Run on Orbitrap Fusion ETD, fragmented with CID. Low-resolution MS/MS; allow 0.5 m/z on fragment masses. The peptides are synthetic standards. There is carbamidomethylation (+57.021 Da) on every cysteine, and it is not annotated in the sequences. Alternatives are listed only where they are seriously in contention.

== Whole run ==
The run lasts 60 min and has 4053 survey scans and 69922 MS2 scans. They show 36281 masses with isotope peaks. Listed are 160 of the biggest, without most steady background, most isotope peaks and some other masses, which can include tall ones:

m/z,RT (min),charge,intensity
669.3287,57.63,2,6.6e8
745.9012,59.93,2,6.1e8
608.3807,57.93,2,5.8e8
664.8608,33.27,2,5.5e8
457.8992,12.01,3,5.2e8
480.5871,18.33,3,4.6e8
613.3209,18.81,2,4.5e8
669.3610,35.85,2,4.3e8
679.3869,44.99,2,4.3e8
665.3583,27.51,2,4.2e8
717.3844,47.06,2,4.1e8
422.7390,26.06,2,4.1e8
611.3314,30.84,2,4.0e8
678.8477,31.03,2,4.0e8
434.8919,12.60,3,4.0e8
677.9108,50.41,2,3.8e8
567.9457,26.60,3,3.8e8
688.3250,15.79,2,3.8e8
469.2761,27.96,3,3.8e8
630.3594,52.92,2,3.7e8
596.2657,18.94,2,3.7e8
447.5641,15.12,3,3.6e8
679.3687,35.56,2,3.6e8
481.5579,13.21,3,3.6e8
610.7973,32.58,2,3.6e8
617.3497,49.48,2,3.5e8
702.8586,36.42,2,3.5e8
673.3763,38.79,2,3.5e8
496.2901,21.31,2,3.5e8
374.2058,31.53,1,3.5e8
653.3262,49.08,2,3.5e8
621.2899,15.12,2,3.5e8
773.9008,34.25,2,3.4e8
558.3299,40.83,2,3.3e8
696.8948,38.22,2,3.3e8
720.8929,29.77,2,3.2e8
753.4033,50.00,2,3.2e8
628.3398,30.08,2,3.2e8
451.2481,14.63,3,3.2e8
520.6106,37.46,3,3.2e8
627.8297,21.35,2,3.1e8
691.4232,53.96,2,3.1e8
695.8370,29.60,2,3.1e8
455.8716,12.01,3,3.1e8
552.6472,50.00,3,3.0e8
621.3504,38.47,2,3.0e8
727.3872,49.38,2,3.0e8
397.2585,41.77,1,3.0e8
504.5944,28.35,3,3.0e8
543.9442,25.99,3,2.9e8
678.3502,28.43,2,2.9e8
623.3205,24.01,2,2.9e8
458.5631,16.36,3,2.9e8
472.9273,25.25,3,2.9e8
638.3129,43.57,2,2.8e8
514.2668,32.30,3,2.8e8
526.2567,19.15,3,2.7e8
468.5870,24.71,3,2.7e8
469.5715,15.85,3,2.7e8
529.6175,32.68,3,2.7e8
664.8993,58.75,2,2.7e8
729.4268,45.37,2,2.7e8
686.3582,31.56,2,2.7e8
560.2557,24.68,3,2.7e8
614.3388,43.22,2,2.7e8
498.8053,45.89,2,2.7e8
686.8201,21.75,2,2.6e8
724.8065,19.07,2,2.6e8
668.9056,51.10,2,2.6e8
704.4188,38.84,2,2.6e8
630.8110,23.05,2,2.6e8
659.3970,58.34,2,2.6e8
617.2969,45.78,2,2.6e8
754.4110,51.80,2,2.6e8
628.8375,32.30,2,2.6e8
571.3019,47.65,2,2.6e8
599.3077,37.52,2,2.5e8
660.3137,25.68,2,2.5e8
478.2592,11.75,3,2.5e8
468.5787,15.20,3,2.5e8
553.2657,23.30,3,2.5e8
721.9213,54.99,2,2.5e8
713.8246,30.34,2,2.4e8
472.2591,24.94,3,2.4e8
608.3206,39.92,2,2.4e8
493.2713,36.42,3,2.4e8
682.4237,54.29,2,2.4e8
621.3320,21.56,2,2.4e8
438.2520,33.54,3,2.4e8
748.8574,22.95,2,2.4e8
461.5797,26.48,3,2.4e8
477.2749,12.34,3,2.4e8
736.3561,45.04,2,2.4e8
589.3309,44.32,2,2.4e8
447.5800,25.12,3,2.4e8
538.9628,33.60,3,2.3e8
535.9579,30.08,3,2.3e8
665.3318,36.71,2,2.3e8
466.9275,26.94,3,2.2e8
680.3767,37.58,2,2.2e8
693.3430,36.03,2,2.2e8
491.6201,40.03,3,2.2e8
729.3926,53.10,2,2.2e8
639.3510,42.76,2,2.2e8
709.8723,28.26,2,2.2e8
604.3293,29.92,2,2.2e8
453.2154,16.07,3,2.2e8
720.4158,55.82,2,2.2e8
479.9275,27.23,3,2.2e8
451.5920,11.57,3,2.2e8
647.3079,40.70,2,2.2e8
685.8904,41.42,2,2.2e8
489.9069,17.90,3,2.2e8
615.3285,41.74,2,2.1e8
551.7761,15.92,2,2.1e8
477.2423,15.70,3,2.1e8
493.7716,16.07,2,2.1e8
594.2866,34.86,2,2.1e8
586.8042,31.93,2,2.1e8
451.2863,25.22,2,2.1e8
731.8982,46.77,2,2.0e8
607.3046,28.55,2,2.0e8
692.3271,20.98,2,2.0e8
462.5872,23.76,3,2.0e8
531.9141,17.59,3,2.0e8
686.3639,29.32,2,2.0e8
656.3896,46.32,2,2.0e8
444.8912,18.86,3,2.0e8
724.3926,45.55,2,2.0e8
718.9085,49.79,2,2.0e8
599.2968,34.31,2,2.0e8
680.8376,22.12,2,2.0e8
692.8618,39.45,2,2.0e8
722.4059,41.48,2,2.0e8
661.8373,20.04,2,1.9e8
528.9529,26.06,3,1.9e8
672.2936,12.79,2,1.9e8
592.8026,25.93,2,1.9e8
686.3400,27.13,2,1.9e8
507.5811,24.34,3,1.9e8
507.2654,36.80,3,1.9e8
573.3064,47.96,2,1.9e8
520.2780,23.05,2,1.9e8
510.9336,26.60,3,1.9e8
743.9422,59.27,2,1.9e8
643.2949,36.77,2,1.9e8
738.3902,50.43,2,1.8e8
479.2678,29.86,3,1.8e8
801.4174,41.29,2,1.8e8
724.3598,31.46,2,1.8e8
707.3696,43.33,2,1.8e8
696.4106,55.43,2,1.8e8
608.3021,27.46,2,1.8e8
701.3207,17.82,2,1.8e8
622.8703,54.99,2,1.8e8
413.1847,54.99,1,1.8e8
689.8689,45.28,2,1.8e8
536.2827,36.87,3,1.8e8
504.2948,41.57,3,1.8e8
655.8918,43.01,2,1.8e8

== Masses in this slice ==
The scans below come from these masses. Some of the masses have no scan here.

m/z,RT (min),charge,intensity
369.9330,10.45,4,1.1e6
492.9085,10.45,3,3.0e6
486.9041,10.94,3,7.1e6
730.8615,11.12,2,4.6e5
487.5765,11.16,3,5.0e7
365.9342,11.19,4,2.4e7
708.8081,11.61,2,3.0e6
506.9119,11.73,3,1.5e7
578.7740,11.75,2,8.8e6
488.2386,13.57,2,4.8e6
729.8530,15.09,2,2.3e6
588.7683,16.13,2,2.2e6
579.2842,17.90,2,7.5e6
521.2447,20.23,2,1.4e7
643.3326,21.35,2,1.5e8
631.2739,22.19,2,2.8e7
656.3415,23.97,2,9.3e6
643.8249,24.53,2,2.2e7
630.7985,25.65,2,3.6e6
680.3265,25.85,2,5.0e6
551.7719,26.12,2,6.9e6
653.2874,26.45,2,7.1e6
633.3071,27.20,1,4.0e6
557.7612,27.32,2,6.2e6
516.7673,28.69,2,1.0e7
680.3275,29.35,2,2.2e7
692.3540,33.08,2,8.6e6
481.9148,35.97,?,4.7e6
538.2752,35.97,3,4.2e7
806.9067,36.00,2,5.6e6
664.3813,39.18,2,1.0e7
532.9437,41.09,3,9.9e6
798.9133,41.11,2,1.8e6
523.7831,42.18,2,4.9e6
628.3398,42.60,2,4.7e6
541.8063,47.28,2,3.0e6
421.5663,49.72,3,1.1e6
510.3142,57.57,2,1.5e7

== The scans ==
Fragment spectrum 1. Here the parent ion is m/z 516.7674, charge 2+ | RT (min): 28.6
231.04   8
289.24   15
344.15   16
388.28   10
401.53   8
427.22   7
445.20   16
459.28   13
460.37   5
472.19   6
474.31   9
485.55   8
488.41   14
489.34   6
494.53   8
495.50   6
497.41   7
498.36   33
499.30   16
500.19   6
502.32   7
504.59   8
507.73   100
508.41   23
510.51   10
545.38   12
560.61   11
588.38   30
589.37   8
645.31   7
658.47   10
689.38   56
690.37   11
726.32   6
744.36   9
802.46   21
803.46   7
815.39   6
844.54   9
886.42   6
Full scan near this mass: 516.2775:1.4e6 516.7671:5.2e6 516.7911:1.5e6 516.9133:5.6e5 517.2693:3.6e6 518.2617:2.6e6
Peak annotations:
507.73	precursor-18(2+)
689.38	y7
588.38	y6
802.46	y8
445.20	b4
344.15	b3
289.24	y3
459.28	y5
690.37	y7 M+1
388.28	y4
744.36	b7
231.04	b2
589.37	y6 M+1
427.22	b4-18
645.31	b6
803.46	y8 M+1
886.42	b9
726.32	b7-18
815.39	b8
460.37	y5 M+1
Possible peptides: {"DDLTEAVAAK": "99%"}

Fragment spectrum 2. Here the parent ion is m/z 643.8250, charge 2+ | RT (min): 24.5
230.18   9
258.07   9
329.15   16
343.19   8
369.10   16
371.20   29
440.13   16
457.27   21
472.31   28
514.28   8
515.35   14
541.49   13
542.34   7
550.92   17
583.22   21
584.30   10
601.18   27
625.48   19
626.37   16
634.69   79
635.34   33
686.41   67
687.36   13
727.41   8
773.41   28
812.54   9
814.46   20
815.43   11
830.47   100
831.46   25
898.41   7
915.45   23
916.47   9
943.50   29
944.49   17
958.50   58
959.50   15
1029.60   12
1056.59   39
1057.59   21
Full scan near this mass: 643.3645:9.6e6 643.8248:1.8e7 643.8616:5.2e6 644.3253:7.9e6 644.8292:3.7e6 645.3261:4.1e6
Peak annotations:
830.47	y8
634.69	precursor-18(2+)
686.41	y6
958.50	y9
371.20	y3-18
773.41	y7
601.18	b7
831.46	y8 M+1
583.22	b7-18
457.27	b5
550.92	y11(2+)
329.15	b4
440.13	b5-17
959.50	y9 M+1
515.35	y10(2+)
687.36	y6 M+1
1029.60	y10
584.30	b7-18 M+1
258.07	b3
230.18	a3
514.28	b6
898.41	b10
Possible peptides: {"N(+0.98)AAAQGSPEATLR": "95%"}

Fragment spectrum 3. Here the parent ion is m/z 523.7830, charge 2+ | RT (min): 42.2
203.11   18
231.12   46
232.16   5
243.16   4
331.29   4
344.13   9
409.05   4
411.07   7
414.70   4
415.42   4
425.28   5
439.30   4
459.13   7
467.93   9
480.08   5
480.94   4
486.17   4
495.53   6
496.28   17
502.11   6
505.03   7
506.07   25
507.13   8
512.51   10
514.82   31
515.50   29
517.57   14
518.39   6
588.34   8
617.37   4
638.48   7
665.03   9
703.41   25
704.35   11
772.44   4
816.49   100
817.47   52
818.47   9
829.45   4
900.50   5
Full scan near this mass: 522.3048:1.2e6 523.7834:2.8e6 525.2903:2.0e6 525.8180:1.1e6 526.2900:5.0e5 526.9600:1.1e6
Peak annotations:
816.49	y7
817.47	y7 M+1
231.12	b2
514.82	precursor-18(2+)
703.41	y6
203.11	a2
704.35	y6 M+1
344.13	b3
588.34	y5
459.13	b4
900.50	b8
829.45	b7
331.29	y3
Possible peptides: {"TELDAWLAK": "99%"}

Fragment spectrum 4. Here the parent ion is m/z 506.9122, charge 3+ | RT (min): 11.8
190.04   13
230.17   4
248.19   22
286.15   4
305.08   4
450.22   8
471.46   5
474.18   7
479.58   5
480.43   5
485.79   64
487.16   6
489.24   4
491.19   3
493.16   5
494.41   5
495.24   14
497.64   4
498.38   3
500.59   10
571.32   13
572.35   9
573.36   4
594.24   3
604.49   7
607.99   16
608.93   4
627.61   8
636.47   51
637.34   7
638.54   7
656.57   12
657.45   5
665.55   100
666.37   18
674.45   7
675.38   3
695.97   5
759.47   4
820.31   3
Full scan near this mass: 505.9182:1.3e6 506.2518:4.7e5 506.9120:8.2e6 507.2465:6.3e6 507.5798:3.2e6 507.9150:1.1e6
Peak annotations:
665.55	y12(2+)
636.47	b11(2+)
248.19	y2
607.99	y11(2+)
190.04	b1
571.32	y5
656.57	y12-18(2+)
474.18	y4
230.17	y2-18
305.08	b2
820.31	b7
Possible peptides: {"(+42.01)-M(+15.99)DANSKDKPPETK": "99%"}

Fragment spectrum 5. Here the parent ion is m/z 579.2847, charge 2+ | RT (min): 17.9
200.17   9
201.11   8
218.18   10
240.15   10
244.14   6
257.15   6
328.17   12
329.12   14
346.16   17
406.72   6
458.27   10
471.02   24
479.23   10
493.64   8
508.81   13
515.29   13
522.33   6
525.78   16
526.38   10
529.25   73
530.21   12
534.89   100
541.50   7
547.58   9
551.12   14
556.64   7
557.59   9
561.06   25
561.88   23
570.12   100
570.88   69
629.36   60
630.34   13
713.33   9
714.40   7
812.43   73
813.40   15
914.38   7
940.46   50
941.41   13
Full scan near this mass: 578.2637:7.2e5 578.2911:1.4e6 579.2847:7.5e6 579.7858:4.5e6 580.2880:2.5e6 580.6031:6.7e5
Peak annotations:
570.12	precursor-18(2+)
534.89	b10(2+)
529.25	b5
812.43	b8
629.36	y6
940.46	b9
346.16	y3
813.40	b8 M+1
551.12	y10(2+)
329.12	b3 or y3-17
515.29	y5-17
941.41	b9 M+1
630.34	y6 M+1
530.21	b5 M+1
328.17	y3-18
458.27	b4
218.18	y2
713.33	b7
200.17	y2-18
406.72	b8(2+)
Possible peptides: {"GRDEAPSVQQA": "99%"}

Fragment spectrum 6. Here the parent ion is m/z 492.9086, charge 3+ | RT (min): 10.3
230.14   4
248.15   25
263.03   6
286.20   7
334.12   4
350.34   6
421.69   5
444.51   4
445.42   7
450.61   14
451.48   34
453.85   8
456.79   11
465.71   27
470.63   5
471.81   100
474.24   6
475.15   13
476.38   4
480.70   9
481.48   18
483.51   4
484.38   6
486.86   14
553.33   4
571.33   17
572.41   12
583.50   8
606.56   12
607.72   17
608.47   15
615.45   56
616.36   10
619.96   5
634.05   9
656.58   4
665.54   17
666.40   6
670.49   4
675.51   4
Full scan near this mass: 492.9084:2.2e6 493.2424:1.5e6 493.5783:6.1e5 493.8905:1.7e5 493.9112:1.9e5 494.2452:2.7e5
Against scan 4, the neutral mass is about 42.01 Da lighter. Shared peaks include scan 4's y2, y4, y5, y11(2+) and y12(2+). Moved by the same mass, divided by the ion's charge: scan 4's b2 to 263.03, b11(2+) to 615.45.
Peak annotations:
471.81	y8(2+)
615.45	b11(2+)
248.15	y2
571.33	y5
665.54	y12(2+)
607.72	y11(2+)
453.85	b8(2+)
286.20	y5(2+)
263.03	b2
350.34	y6(2+)
474.24	y4
334.12	b3
230.14	y2-18
553.33	y5-18
Possible peptides: {"M(+15.99)DANSKDKPPETK": "99%"}

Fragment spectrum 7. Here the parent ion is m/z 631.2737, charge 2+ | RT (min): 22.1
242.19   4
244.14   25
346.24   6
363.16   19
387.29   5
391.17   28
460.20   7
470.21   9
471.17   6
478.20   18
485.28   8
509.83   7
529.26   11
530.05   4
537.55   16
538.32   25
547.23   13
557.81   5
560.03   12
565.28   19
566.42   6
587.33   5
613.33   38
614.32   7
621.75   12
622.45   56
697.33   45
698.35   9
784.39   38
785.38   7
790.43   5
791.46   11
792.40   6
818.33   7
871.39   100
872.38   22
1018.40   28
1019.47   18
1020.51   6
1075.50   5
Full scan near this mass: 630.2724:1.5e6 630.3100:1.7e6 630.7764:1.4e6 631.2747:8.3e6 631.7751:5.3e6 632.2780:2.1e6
Peak annotations:
871.39	y9
622.45	precursor-18(2+)
697.33	y7
784.39	y8
391.17	b4
1018.40	b11 or y10
538.32	y11(2+)
244.14	b3 or y2
872.38	y9 M+1
565.28	b6
363.16	a4
478.20	b5
547.23	b6-18
529.26	y11-18(2+)
698.35	y7 M+1
485.28	y5
509.83	y10(2+)
785.38	y8 M+1
460.20	b5-18
566.42	b6 M+1
1075.50	y11
Possible peptides: {"DAGFSSPDGSD(-18.01)PK": "45%", "DAGFSSPDGS(-18.01)DPK": "25%", "DAGFSSPD(-18.01)GSDPK": "15%"}
Localization is not certain.

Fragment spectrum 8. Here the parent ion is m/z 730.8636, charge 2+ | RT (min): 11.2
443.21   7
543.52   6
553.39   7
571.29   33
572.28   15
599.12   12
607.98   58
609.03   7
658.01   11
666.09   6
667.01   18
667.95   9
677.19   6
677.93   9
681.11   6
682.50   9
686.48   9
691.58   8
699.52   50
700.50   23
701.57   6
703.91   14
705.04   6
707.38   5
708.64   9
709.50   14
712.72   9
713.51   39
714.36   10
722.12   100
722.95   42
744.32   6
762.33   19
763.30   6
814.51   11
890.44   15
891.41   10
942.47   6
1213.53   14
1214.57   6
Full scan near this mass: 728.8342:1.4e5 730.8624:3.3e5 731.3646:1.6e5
Relative to scan 4, this peptide measures about 58.00 Da lighter. Shared peaks include scan 4's y5 and y11(2+). Moved by the same mass: that scan's b7 to 762.33.
Peak annotations:
722.12	precursor-18(2+)
607.98	y11(2+)
699.52	y6
571.29	y5
700.50	y6 M+1
762.33	b7
572.28	y5 M+1
890.44	b8
1213.53	b11
658.01	b12(2+)
814.51	y7
891.41	b8 M+1
682.50	y6-17
553.39	y5-18
763.30	b7 M+1
744.32	b7-18
942.47	y8
Possible peptides: {"MDANSKDKPPETK": "99%"}

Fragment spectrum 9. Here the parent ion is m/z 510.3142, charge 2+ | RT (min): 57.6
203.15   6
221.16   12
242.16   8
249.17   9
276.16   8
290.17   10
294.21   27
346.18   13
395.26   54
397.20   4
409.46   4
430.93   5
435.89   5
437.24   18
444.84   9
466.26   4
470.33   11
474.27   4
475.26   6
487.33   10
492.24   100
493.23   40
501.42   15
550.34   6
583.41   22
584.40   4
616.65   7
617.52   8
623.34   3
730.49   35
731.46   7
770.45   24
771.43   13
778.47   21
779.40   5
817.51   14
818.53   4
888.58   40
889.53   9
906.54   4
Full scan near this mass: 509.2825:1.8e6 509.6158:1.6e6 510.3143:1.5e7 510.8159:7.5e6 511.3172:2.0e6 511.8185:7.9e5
Peak annotations:
888.58	b8
730.49	b6
583.41	b5
778.47	y7
437.24	y4
501.42	precursor-18(2+)
817.51	b7
470.33	b4
290.17	y3
444.84	b8(2+) or y8-18(2+)
242.16	b2
731.46	b6 M+1
203.15	y2
550.34	y5
779.40	y7 M+1
818.53	b7 M+1
906.54	y8
584.40	b5 M+1
Possible peptides: {"IKLDLFSAL": "99%"}

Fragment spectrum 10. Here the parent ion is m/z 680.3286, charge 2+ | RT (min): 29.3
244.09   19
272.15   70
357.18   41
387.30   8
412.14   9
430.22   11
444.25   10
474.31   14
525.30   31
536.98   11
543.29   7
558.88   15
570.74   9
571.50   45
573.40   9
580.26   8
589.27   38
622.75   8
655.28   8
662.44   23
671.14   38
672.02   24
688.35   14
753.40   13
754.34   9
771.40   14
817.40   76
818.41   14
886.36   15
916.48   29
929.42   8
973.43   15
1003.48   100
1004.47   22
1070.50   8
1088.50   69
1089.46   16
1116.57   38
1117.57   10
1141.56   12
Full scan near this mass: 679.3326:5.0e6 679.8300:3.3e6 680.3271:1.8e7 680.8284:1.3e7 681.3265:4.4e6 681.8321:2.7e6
Peak annotations:
1003.48	y9
817.40	y7
272.15	y2
1088.50	b10
357.18	b3
589.27	y5
671.14	precursor-18(2+)
1116.57	y10
525.30	b5-18
916.48	y8
1004.47	y9 M+1
244.09	b2
1089.46	b10 M+1
973.43	b9
558.88	y10(2+)
886.36	b8
474.31	y4
688.35	y6
818.41	y7 M+1
771.40	b7
753.40	b7-18
444.25	b4
1117.57	y10 M+1
387.30	y3
655.28	b6-17
1070.50	b10-18
543.29	b5
Possible peptides: {"NEISVEVDSDPR": "99%"}

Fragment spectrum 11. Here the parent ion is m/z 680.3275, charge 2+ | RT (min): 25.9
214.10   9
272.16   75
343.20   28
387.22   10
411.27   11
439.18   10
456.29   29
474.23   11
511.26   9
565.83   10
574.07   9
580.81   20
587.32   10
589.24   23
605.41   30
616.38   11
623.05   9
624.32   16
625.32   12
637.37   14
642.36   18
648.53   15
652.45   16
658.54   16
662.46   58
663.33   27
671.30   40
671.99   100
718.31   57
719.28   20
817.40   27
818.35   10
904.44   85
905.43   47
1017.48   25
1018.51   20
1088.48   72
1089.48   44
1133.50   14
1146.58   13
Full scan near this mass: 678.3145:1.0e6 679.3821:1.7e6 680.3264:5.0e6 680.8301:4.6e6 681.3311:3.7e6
Peak annotations:
904.44	y8
272.16	y2
1088.48	b10
905.43	y8 M+1
1089.48	b10 M+1
671.30	precursor-18(2+)
456.29	b4
817.40	y7
589.24	y5
474.23	y4
387.22	y3
818.35	y7 M+1
439.18	b4-17
Possible peptides: {"NEIVSEVDSDPR": "50%", "NEISVEVDSDPR": "25%"}
The peaks leave doubt about the order of one residue pair.

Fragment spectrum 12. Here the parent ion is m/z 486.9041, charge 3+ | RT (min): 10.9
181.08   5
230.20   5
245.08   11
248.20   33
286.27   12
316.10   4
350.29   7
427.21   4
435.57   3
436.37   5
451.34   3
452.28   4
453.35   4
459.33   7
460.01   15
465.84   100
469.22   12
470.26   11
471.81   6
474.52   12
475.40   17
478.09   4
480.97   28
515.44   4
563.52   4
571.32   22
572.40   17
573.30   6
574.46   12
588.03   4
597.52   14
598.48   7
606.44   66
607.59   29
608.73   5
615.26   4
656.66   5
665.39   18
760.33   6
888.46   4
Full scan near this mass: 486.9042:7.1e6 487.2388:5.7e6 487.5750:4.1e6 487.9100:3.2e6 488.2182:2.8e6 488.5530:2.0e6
Compared with scan 6, the neutral mass is about 18.01 Da lighter. Recurring here: scan 6's y2, y5, y5(2+), y6(2+) and y8(2+). Moved by the same mass, divided by the ion's charge: that scan's b2 to 245.08, b3 to 316.10, b11(2+) to 606.44.
Peak annotations:
606.44	b11(2+)
248.20	y2
480.97	precursor-18(3+)
571.32	y5
597.52	b11-18(2+)
286.27	y5(2+)
245.08	b2
350.29	y6(2+)
471.81	y8(2+)
760.33	b7
230.20	y2-18
888.46	b8
316.10	b3
515.44	y9(2+)
Possible peptides: {"M(+15.99)D(-18.01)ANSKDKPPETK": "90%"}

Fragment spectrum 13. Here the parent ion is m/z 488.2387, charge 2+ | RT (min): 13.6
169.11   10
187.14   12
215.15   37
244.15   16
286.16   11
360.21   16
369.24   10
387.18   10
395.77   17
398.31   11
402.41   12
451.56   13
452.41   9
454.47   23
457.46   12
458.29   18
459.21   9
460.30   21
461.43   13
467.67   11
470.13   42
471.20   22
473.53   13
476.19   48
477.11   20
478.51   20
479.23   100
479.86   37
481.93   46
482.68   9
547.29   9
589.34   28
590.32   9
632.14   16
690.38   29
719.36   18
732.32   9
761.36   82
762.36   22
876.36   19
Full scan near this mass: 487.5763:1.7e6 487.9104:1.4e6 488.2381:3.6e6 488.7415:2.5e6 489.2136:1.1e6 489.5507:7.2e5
Peak annotations:
479.23	precursor-18(2+)
761.36	y7
215.15	b2
690.38	y6
589.34	y5
762.36	y7 M+1
460.30	y4
876.36	y8
244.15	y2
187.14	a2
286.16	b3
387.18	b4
369.24	b4-18
590.32	y5 M+1
732.32	b7
Possible peptides: {"VDATESEPK": "99%"}

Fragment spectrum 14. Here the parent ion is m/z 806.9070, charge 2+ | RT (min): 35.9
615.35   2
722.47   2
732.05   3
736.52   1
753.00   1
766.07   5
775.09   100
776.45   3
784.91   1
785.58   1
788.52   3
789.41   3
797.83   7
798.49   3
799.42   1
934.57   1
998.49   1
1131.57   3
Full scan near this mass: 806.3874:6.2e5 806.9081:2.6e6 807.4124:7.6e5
Peak annotations:
797.83	precursor-18(2+)
722.47	y6
Possible peptides: {"ISREEM(+15.99)ETLSVFR": "60%"}

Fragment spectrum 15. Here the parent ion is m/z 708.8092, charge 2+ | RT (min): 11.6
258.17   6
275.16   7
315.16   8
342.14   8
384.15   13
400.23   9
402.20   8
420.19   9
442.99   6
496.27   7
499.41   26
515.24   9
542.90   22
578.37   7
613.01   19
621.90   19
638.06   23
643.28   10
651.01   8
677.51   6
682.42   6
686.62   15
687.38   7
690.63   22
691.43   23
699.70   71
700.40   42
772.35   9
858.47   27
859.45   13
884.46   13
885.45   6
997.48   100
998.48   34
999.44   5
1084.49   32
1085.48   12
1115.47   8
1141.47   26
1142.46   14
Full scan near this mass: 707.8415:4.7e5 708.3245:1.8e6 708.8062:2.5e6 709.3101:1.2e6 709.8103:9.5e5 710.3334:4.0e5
Peak annotations:
997.48	y8
699.70	precursor-18(2+)
998.48	y8 M+1
1084.49	y9
499.41	y8(2+)
542.90	y9(2+)
613.01	y11-18(2+)
621.90	y11(2+)
884.46	b9-18
1085.48	y9 M+1
643.28	y5
515.24	y4
400.23	y3
772.35	y6
420.19	b5
402.20	b5-18
315.16	b4-18
578.37	y10(2+)
Possible peptides: {"SSSASPQEQDQD(-18.01)R": "55%", "SSSASPQEQD(-18.01)QDR": "35%"}
Localization is not certain.

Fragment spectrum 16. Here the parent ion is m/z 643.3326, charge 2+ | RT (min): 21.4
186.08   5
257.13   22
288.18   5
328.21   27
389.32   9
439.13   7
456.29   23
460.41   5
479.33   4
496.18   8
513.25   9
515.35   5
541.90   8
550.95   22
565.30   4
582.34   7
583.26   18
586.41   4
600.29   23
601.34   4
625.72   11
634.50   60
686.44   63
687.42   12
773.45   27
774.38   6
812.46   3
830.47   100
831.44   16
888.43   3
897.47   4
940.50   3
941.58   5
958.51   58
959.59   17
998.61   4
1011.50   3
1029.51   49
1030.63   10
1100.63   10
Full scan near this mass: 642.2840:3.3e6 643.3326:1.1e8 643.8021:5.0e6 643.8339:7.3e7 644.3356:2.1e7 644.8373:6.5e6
Relative to scan 2, the neutral mass is about 0.98 Da lighter. Shared peaks include scan 2's y6, y7, y8, y9, y10, y10(2+) and y11(2+).
Peak annotations:
830.47	y8
686.44	y6
634.50	precursor-18(2+)
958.51	y9
1029.51	y10
773.45	y7
328.21	b4
600.29	b7
456.29	b5
257.13	b3
550.95	y11(2+)
583.26	b7-17
959.59	y9 M+1
831.44	y8 M+1
687.42	y6 M+1
1100.63	y11
1030.63	y10 M+1
389.32	y3
513.25	b6
496.18	b6-17
541.90	y11-18(2+)
439.13	b5-17
582.34	b7-18
774.38	y7 M+1
460.41	y4
288.18	y2
515.35	y10(2+)
941.58	y9-17
186.08	b2
586.41	y12(2+)
897.47	b10
998.61	b11
601.34	b7 M+1
812.46	y8-18
940.50	y9-18
1011.50	y10-18
Possible peptides: {"NAAAQGSPEATLR": "99%"}

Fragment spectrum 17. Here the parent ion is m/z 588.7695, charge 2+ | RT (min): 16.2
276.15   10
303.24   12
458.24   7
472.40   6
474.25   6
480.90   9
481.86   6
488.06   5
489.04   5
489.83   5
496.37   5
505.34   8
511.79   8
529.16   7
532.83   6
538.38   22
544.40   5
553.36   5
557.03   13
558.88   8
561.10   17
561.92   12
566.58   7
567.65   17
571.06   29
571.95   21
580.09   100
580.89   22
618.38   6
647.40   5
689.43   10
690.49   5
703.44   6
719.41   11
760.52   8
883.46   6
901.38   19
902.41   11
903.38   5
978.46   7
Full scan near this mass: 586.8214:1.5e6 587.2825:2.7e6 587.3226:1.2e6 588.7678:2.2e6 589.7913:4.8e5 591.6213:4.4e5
Peak annotations:
580.09	precursor-18(2+)
538.38	y10(2+)
901.38	b9
561.10	b5
902.41	b9 M+1
276.15	y2
480.90	y9-18(2+)
978.46	y9
703.44	y7
474.25	b4
472.40	y4
883.46	b9-18
Possible peptides: {"TPDCSSGPVKE": "99%"}

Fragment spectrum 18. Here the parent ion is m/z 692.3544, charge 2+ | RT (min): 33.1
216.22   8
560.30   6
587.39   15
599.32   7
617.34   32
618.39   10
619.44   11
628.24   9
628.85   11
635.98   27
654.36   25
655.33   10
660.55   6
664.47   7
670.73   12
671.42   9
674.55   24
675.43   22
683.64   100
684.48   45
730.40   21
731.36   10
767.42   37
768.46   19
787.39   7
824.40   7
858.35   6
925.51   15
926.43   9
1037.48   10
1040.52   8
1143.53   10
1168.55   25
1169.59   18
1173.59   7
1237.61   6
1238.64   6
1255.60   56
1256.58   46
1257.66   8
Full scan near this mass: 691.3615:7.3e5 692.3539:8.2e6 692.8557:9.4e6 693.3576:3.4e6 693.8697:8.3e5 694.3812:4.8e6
Peak annotations:
683.64	precursor-18(2+)
1255.60	y12
1256.58	y12 M+1
767.42	b7
617.34	y6
654.36	b6
1168.55	b11
730.40	y7
768.46	b7 M+1
1169.59	b11 M+1
925.51	b9
619.44	b12(2+) or y12-18(2+)
655.33	b6 M+1
731.36	y7 M+1
1037.48	y10
618.39	y6 M+1
628.24	y12(2+)
926.43	b9 M+1
1040.52	b10
216.22	y2
824.40	b8
599.32	y6-18
1238.64	y12-17
560.30	y5
Possible peptides: {"KAFSGYLGTDQS(-18.01)K": "90%"}

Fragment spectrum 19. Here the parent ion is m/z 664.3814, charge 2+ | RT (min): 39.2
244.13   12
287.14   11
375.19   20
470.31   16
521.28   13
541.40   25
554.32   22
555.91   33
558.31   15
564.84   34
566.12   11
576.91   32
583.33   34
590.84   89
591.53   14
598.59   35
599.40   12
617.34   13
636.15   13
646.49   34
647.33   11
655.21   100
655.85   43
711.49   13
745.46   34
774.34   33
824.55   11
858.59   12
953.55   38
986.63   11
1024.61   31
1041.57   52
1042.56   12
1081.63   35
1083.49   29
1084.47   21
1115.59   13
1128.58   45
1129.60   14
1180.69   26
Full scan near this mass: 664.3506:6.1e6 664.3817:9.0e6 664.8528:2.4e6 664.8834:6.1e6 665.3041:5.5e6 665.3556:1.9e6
Peak annotations:
655.21	precursor-18(2+)
590.84	b11(2+)
953.55	b8
1081.63	b10
745.46	y7
583.33	b5
1024.61	b9
1180.69	b11
541.40	b10(2+)
375.19	y4
470.31	b4
558.31	y10(2+)
711.49	b6
1115.59	y10
617.34	y6
858.59	y8
287.14	y3-17
824.55	b7
986.63	y9
Possible peptides: {"LVEQLKLEAGVE": "99%"}

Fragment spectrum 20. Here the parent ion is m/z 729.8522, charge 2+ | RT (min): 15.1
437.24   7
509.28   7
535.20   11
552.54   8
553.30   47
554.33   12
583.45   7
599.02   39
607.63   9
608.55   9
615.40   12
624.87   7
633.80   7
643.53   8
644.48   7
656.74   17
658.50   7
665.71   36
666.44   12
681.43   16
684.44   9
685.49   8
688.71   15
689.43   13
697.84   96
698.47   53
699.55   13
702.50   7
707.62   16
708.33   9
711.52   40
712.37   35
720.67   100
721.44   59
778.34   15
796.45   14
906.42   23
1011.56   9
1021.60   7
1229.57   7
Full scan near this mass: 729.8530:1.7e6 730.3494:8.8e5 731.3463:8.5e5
Compared with scan 6, this peptide measures about 18.01 Da lighter. Recurring here: scan 6's b11(2+). Moved by the same mass, divided by the ion's charge: scan 6's y5 to 553.30, y11(2+) to 599.02.
Peak annotations:
720.67	precursor-18(2+)
553.30	y5
599.02	y11(2+)
906.42	b8
656.74	b12(2+) or y12(2+)
681.43	y6
778.34	b7
796.45	y7
615.40	b11(2+)
554.33	y5 M+1
535.20	b5
1011.56	y9
1229.57	b11
Possible peptides: {"M(+15.99)DANSKDKPPET(-18.01)K": "75%", "M(+15.99)DANSKDKPPE(-18.01)TK": "5%"}
Localization is not certain.

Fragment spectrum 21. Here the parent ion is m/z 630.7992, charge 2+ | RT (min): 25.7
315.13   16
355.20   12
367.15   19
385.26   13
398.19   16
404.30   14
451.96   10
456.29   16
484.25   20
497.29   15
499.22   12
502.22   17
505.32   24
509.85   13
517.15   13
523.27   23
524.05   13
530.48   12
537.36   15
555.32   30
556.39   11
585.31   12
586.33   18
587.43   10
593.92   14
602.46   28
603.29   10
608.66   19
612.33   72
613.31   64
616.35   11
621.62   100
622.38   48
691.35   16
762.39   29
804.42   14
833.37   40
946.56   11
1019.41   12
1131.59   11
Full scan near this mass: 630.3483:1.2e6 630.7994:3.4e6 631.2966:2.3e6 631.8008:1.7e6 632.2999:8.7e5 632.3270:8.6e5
Peak annotations:
621.62	precursor-18(2+)
833.37	y7
762.39	y6
505.32	y4
315.13	b3
499.22	b5
946.56	y8
616.35	y5-18
Possible peptides: {"PGCLAQEACVR": "85%"}

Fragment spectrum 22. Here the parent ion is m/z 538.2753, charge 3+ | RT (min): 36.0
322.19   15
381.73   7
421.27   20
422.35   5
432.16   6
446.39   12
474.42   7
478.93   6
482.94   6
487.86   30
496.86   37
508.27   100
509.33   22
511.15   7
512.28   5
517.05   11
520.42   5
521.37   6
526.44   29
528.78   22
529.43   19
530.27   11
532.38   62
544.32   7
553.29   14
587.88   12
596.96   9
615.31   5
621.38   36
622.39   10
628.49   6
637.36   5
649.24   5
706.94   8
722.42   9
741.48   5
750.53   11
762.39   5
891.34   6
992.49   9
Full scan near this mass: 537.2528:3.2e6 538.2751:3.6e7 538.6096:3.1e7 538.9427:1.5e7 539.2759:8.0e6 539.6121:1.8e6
Peak annotations:
508.27	y4
532.38	precursor-18(3+)
496.86	b8(2+)
621.38	y5
487.86	b8-18(2+)
509.33	y4 M+1
421.27	y3
322.19	y2
553.29	b9(2+)
446.39	b7(2+)
587.88	b10-18(2+)
750.53	y12(2+)
622.39	y5 M+1
596.96	b10(2+)
722.42	y6
992.49	b8
706.94	y11(2+)
544.32	b9-18(2+)
381.73	b6(2+)
891.34	b7
637.36	b11-18(2+)
762.39	b6
741.48	y12-18(2+)
615.31	b5
422.35	y3 M+1
Possible peptides: {"ISREEM(+15.99)ETLSVFR": "99%"}

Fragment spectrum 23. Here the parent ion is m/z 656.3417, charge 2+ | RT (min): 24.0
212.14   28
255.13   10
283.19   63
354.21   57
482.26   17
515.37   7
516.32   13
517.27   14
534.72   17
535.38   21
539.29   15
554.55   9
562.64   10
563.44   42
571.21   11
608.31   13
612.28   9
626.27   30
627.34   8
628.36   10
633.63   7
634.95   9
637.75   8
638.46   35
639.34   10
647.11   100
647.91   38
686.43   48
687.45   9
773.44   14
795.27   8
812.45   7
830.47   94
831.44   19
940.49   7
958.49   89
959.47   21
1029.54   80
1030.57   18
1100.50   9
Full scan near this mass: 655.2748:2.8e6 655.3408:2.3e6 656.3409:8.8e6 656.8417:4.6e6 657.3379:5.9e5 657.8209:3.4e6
Compared with scan 16, this peptide measures about 26.02 Da heavier. The peaks in common include that scan's y6, y7, y8, y9, y10, y10(2+) and y11. Moved by the same mass: that scan's b2 to 212.14, b3 to 283.19, b4 to 354.21, b5 to 482.26, b6 to 539.29.
Peak annotations:
647.11	precursor-18(2+)
830.47	y8
958.49	y9
1029.54	y10
283.19	b3
354.21	b4
686.43	y6
626.27	b7
212.14	b2
959.47	y9 M+1
831.44	y8 M+1
1030.57	y10 M+1
482.26	b5
539.29	b6
773.44	y7
608.31	b7-18
255.13	a3
1100.50	y11
687.45	y6 M+1
627.34	b7 M+1
812.45	y8-18
940.49	y9-18
515.37	y10(2+)
Possible peptides: {"(+26.02)-NAAAQGSPEATLR": "90%"}

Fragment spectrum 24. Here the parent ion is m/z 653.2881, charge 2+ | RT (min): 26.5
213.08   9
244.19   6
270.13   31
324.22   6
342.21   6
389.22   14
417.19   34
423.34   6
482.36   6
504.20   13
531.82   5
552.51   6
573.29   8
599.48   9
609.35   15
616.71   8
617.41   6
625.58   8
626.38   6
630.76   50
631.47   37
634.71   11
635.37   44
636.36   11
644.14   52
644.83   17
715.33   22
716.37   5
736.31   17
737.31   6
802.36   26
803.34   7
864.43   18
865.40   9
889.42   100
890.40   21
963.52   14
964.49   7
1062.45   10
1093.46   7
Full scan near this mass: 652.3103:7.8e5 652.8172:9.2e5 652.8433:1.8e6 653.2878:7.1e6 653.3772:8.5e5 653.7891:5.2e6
Peak annotations:
889.42	y9
644.14	precursor-18(2+)
417.19	b4
270.13	b3
802.36	y8
715.33	y7
890.40	y9 M+1
389.22	a4
504.20	b5
1062.45	b11
213.08	b2
573.29	b6-18
803.34	b8
1093.46	y11
342.21	y3-17
244.19	y2
716.37	y7 M+1
Possible peptides: {"(+26.02)-DAGFSSPDGSDPK": "85%"}

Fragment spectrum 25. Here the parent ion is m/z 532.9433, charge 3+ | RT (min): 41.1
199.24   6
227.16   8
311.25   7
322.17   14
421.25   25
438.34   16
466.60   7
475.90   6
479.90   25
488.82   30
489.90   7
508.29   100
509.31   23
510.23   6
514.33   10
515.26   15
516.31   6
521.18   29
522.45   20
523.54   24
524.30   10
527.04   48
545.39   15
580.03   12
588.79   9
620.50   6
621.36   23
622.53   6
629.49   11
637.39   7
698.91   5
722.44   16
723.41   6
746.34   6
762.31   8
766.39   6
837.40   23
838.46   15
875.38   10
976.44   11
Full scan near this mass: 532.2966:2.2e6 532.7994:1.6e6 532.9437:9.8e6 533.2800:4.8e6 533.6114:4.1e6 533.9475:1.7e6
Relative to scan 22, the neutral mass is about 16.00 Da lighter. Recurring here: that scan's y2, y3, y4, y5 and y6. Shifted by that mass, divided by the ion's charge: that scan's b6 to 746.34, b7 to 875.38, b7(2+) to 438.34, b8 to 976.44, b8(2+) to 488.82.
Peak annotations:
508.29	y4
527.04	precursor-18(3+)
488.82	b8(2+)
479.90	b8-18(2+)
421.25	y3
621.36	y5
509.31	y4 M+1
722.44	y6
438.34	b7(2+)
545.39	b9(2+)
322.17	y2
976.44	b8
629.49	b11-18(2+)
875.38	b7
588.79	b10(2+)
311.25	y5(2+)
622.53	y5 M+1
746.34	b6
723.41	y6 M+1
698.91	y11(2+)
Possible peptides: {"ISREEMETLSVFR": "99%"}

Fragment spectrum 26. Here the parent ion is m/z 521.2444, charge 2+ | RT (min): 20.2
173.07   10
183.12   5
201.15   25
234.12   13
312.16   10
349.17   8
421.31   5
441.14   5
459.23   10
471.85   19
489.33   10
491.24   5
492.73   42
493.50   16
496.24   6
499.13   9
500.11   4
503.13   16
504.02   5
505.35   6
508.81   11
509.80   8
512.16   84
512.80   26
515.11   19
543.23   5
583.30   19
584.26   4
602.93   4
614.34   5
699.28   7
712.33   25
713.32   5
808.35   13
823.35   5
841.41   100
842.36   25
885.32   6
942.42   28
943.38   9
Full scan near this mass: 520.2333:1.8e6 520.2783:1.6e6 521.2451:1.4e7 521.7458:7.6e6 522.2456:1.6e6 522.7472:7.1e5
Peak annotations:
841.41	y7
512.16	precursor-18(2+)
942.42	y8
712.33	y6
842.36	y7 M+1
201.15	b2
471.85	y8(2+)
583.30	y5
808.35	b7
234.12	y2
459.23	b4
312.16	b3-18
173.07	a2
943.38	y8 M+1
349.17	y3
496.24	y4
421.31	y7(2+)
441.14	b4-18
823.35	y7-18
183.12	b2-18
713.32	y6 M+1
584.26	y5 M+1
Possible peptides: {"VTEESFDSK": "99%"}

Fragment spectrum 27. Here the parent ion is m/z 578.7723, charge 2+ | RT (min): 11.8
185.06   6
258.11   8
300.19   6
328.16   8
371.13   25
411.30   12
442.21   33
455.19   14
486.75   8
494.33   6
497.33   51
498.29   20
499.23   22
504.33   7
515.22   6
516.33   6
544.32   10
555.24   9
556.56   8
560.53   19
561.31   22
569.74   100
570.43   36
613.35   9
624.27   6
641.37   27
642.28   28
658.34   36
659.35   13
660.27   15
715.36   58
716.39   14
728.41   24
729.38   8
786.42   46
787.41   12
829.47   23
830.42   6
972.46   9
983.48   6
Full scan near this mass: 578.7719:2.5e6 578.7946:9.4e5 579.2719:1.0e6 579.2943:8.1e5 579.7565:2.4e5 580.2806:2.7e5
Peak annotations:
569.74	precursor-18(2+)
715.36	y8
786.42	y9
658.34	y7
442.21	b5
641.37	y7-17
371.13	b4
499.23	b6
561.31	y6
716.39	y8 M+1
659.35	y7 M+1
787.41	y9 M+1
544.32	y6-17
972.46	y11
486.75	y11(2+)
504.33	y5
185.06	b2
Possible peptides: {"(+26.02)-SAGEAGPGGSQGR": "85%"}

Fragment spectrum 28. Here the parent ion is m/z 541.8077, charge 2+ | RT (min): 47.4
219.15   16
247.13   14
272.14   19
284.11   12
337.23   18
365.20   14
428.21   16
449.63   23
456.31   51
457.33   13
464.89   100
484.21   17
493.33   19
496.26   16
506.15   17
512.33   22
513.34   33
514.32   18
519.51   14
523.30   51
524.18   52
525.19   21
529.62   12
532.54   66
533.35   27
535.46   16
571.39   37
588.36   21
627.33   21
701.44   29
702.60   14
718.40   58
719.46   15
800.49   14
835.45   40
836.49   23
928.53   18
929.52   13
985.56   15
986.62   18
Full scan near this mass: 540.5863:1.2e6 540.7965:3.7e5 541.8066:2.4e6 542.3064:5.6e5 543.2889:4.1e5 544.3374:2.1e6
Peak annotations:
464.89	y8(2+)
532.54	precursor-18(2+)
718.40	y6
456.31	y4
571.39	y5
512.33	b5
627.33	b6
493.33	y9(2+)
272.14	y2
337.23	a4
928.53	y8
985.56	y9
719.46	y6 M+1
365.20	b4
457.33	y4 M+1
929.52	y8 M+1
Possible peptides: {"PGPLFDALPR": "99%"}

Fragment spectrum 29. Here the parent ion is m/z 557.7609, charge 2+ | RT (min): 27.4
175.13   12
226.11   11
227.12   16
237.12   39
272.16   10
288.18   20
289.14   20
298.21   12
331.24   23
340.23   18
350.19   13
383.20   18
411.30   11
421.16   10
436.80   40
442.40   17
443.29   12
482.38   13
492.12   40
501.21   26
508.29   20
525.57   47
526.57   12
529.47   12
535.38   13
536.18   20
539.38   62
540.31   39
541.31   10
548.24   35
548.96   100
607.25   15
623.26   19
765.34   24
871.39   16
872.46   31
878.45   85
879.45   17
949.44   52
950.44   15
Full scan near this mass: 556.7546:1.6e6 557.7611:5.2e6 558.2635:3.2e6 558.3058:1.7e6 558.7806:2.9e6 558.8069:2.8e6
Peak annotations:
548.96	precursor-18(2+)
878.45	b8
949.44	b9
492.12	b4
237.12	y2
765.34	b7
508.29	y5
623.26	y6
383.20	b7(2+)
879.45	b8 M+1
227.12	b2-17
871.39	y8
607.25	b5
950.44	b9 M+1
350.19	y3
226.11	b2-18
421.16	y4
Possible peptides: {"DKFTDSAIAM(+15.99)": "99%"}

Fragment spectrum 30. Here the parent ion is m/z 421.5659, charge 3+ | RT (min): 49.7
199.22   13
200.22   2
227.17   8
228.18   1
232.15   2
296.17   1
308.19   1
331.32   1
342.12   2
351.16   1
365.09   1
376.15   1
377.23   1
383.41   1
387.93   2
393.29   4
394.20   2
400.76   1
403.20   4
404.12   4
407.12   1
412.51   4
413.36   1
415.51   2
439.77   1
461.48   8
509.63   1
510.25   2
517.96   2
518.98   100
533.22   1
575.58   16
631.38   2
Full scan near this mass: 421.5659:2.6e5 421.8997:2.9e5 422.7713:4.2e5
Peak annotations:
518.98	y9(2+)
575.58	y10(2+)
199.22	a2
227.17	b2
461.48	y8(2+)
387.93	y7(2+)
Possible peptides: {"LLDFLKDGEGR": "99%"}

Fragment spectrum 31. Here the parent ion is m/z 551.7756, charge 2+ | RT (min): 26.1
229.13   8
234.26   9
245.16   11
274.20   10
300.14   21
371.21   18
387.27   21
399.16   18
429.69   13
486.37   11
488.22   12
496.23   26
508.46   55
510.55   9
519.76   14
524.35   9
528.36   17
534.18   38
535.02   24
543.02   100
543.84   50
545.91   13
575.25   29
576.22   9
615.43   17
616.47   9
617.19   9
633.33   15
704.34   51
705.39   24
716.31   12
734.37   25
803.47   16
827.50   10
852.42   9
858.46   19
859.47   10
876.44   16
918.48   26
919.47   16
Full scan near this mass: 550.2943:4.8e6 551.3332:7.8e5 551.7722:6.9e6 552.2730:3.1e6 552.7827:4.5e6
Peak annotations:
543.02	precursor-18(2+)
387.27	y3
858.46	y7
615.43	y5
429.69	y7(2+)
716.31	b6
488.22	b4
486.37	y4
245.16	b2
274.20	y2
859.47	y7 M+1
616.47	y5 M+1
617.19	b5
Possible peptides: {"DENEEVIVR": "99%"}

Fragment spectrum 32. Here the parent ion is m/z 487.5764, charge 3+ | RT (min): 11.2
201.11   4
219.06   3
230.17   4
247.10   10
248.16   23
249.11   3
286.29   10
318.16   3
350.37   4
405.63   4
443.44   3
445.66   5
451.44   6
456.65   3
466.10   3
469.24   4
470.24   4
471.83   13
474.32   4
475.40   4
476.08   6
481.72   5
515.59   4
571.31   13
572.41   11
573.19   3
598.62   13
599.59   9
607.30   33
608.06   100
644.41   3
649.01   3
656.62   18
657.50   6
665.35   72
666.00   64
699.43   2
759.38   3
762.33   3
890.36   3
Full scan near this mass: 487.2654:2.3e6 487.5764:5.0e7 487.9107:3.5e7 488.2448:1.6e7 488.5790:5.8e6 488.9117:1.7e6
Same neutral mass as scan 8, at another charge and at about the same time. Recurring here: scan 8's b7, b8, y5, y6 and y11(2+).
Peak annotations:
608.06	y11(2+)
665.35	y12(2+)
607.30	b11(2+)
248.16	y2
656.62	y12-18(2+)
471.83	y8(2+)
571.31	y5
247.10	b2
286.29	y5(2+)
445.66	b8(2+)
350.37	y6(2+)
230.17	y2-18
474.32	y4
515.59	y9(2+)
318.16	b3
890.36	b8
762.33	b7
219.06	a2
699.43	y6
Possible peptides: {"MDANSKDKPPETK": "99%"}

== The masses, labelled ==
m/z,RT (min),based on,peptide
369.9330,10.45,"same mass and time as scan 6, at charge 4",M(+15.99)DANSKDKPPETK
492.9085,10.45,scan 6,M(+15.99)DANSKDKPPETK
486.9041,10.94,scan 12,M(+15.99)D(-18.01)ANSKDKPPETK
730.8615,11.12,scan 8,MDANSKDKPPETK
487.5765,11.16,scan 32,MDANSKDKPPETK
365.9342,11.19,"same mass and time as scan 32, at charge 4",MDANSKDKPPETK
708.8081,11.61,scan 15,SSSASPQEQDQD(-18.01)R (site uncertain)
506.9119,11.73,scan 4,(+42.01)-M(+15.99)DANSKDKPPETK
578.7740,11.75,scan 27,(+26.02)-SAGEAGPGGSQGR
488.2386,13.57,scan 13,VDATESEPK
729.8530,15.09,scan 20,M(+15.99)DANSKDKPPET(-18.01)K (uncertain)
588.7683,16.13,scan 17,TPDCSSGPVKE
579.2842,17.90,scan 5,GRDEAPSVQQA
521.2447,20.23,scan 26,VTEESFDSK
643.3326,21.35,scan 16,NAAAQGSPEATLR
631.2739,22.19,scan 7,DAGFSSPDGSD(-18.01)PK (site uncertain)
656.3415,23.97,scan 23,(+26.02)-NAAAQGSPEATLR
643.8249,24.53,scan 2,N(+0.98)AAAQGSPEATLR
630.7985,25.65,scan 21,PGCLAQEACVR
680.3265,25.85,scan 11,NEIVSEVDSDPR (only a guess)
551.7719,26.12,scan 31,DENEEVIVR
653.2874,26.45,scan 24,(+26.02)-DAGFSSPDGSDPK
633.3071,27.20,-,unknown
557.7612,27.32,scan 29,DKFTDSAIAM(+15.99)
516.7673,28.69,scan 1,DDLTEAVAAK
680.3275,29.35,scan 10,NEISVEVDSDPR
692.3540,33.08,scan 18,KAFSGYLGTDQS(-18.01)K
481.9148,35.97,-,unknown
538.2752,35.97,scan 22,ISREEM(+15.99)ETLSVFR
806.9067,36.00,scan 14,ISREEM(+15.99)ETLSVFR (uncertain)
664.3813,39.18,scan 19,LVEQLKLEAGVE
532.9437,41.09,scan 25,ISREEMETLSVFR
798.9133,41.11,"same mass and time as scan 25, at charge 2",ISREEMETLSVFR
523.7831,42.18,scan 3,TELDAWLAK
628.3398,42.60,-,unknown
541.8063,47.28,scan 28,PGPLFDALPR
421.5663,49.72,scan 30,LLDFLKDGEGR
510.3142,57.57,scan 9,IKLDLFSAL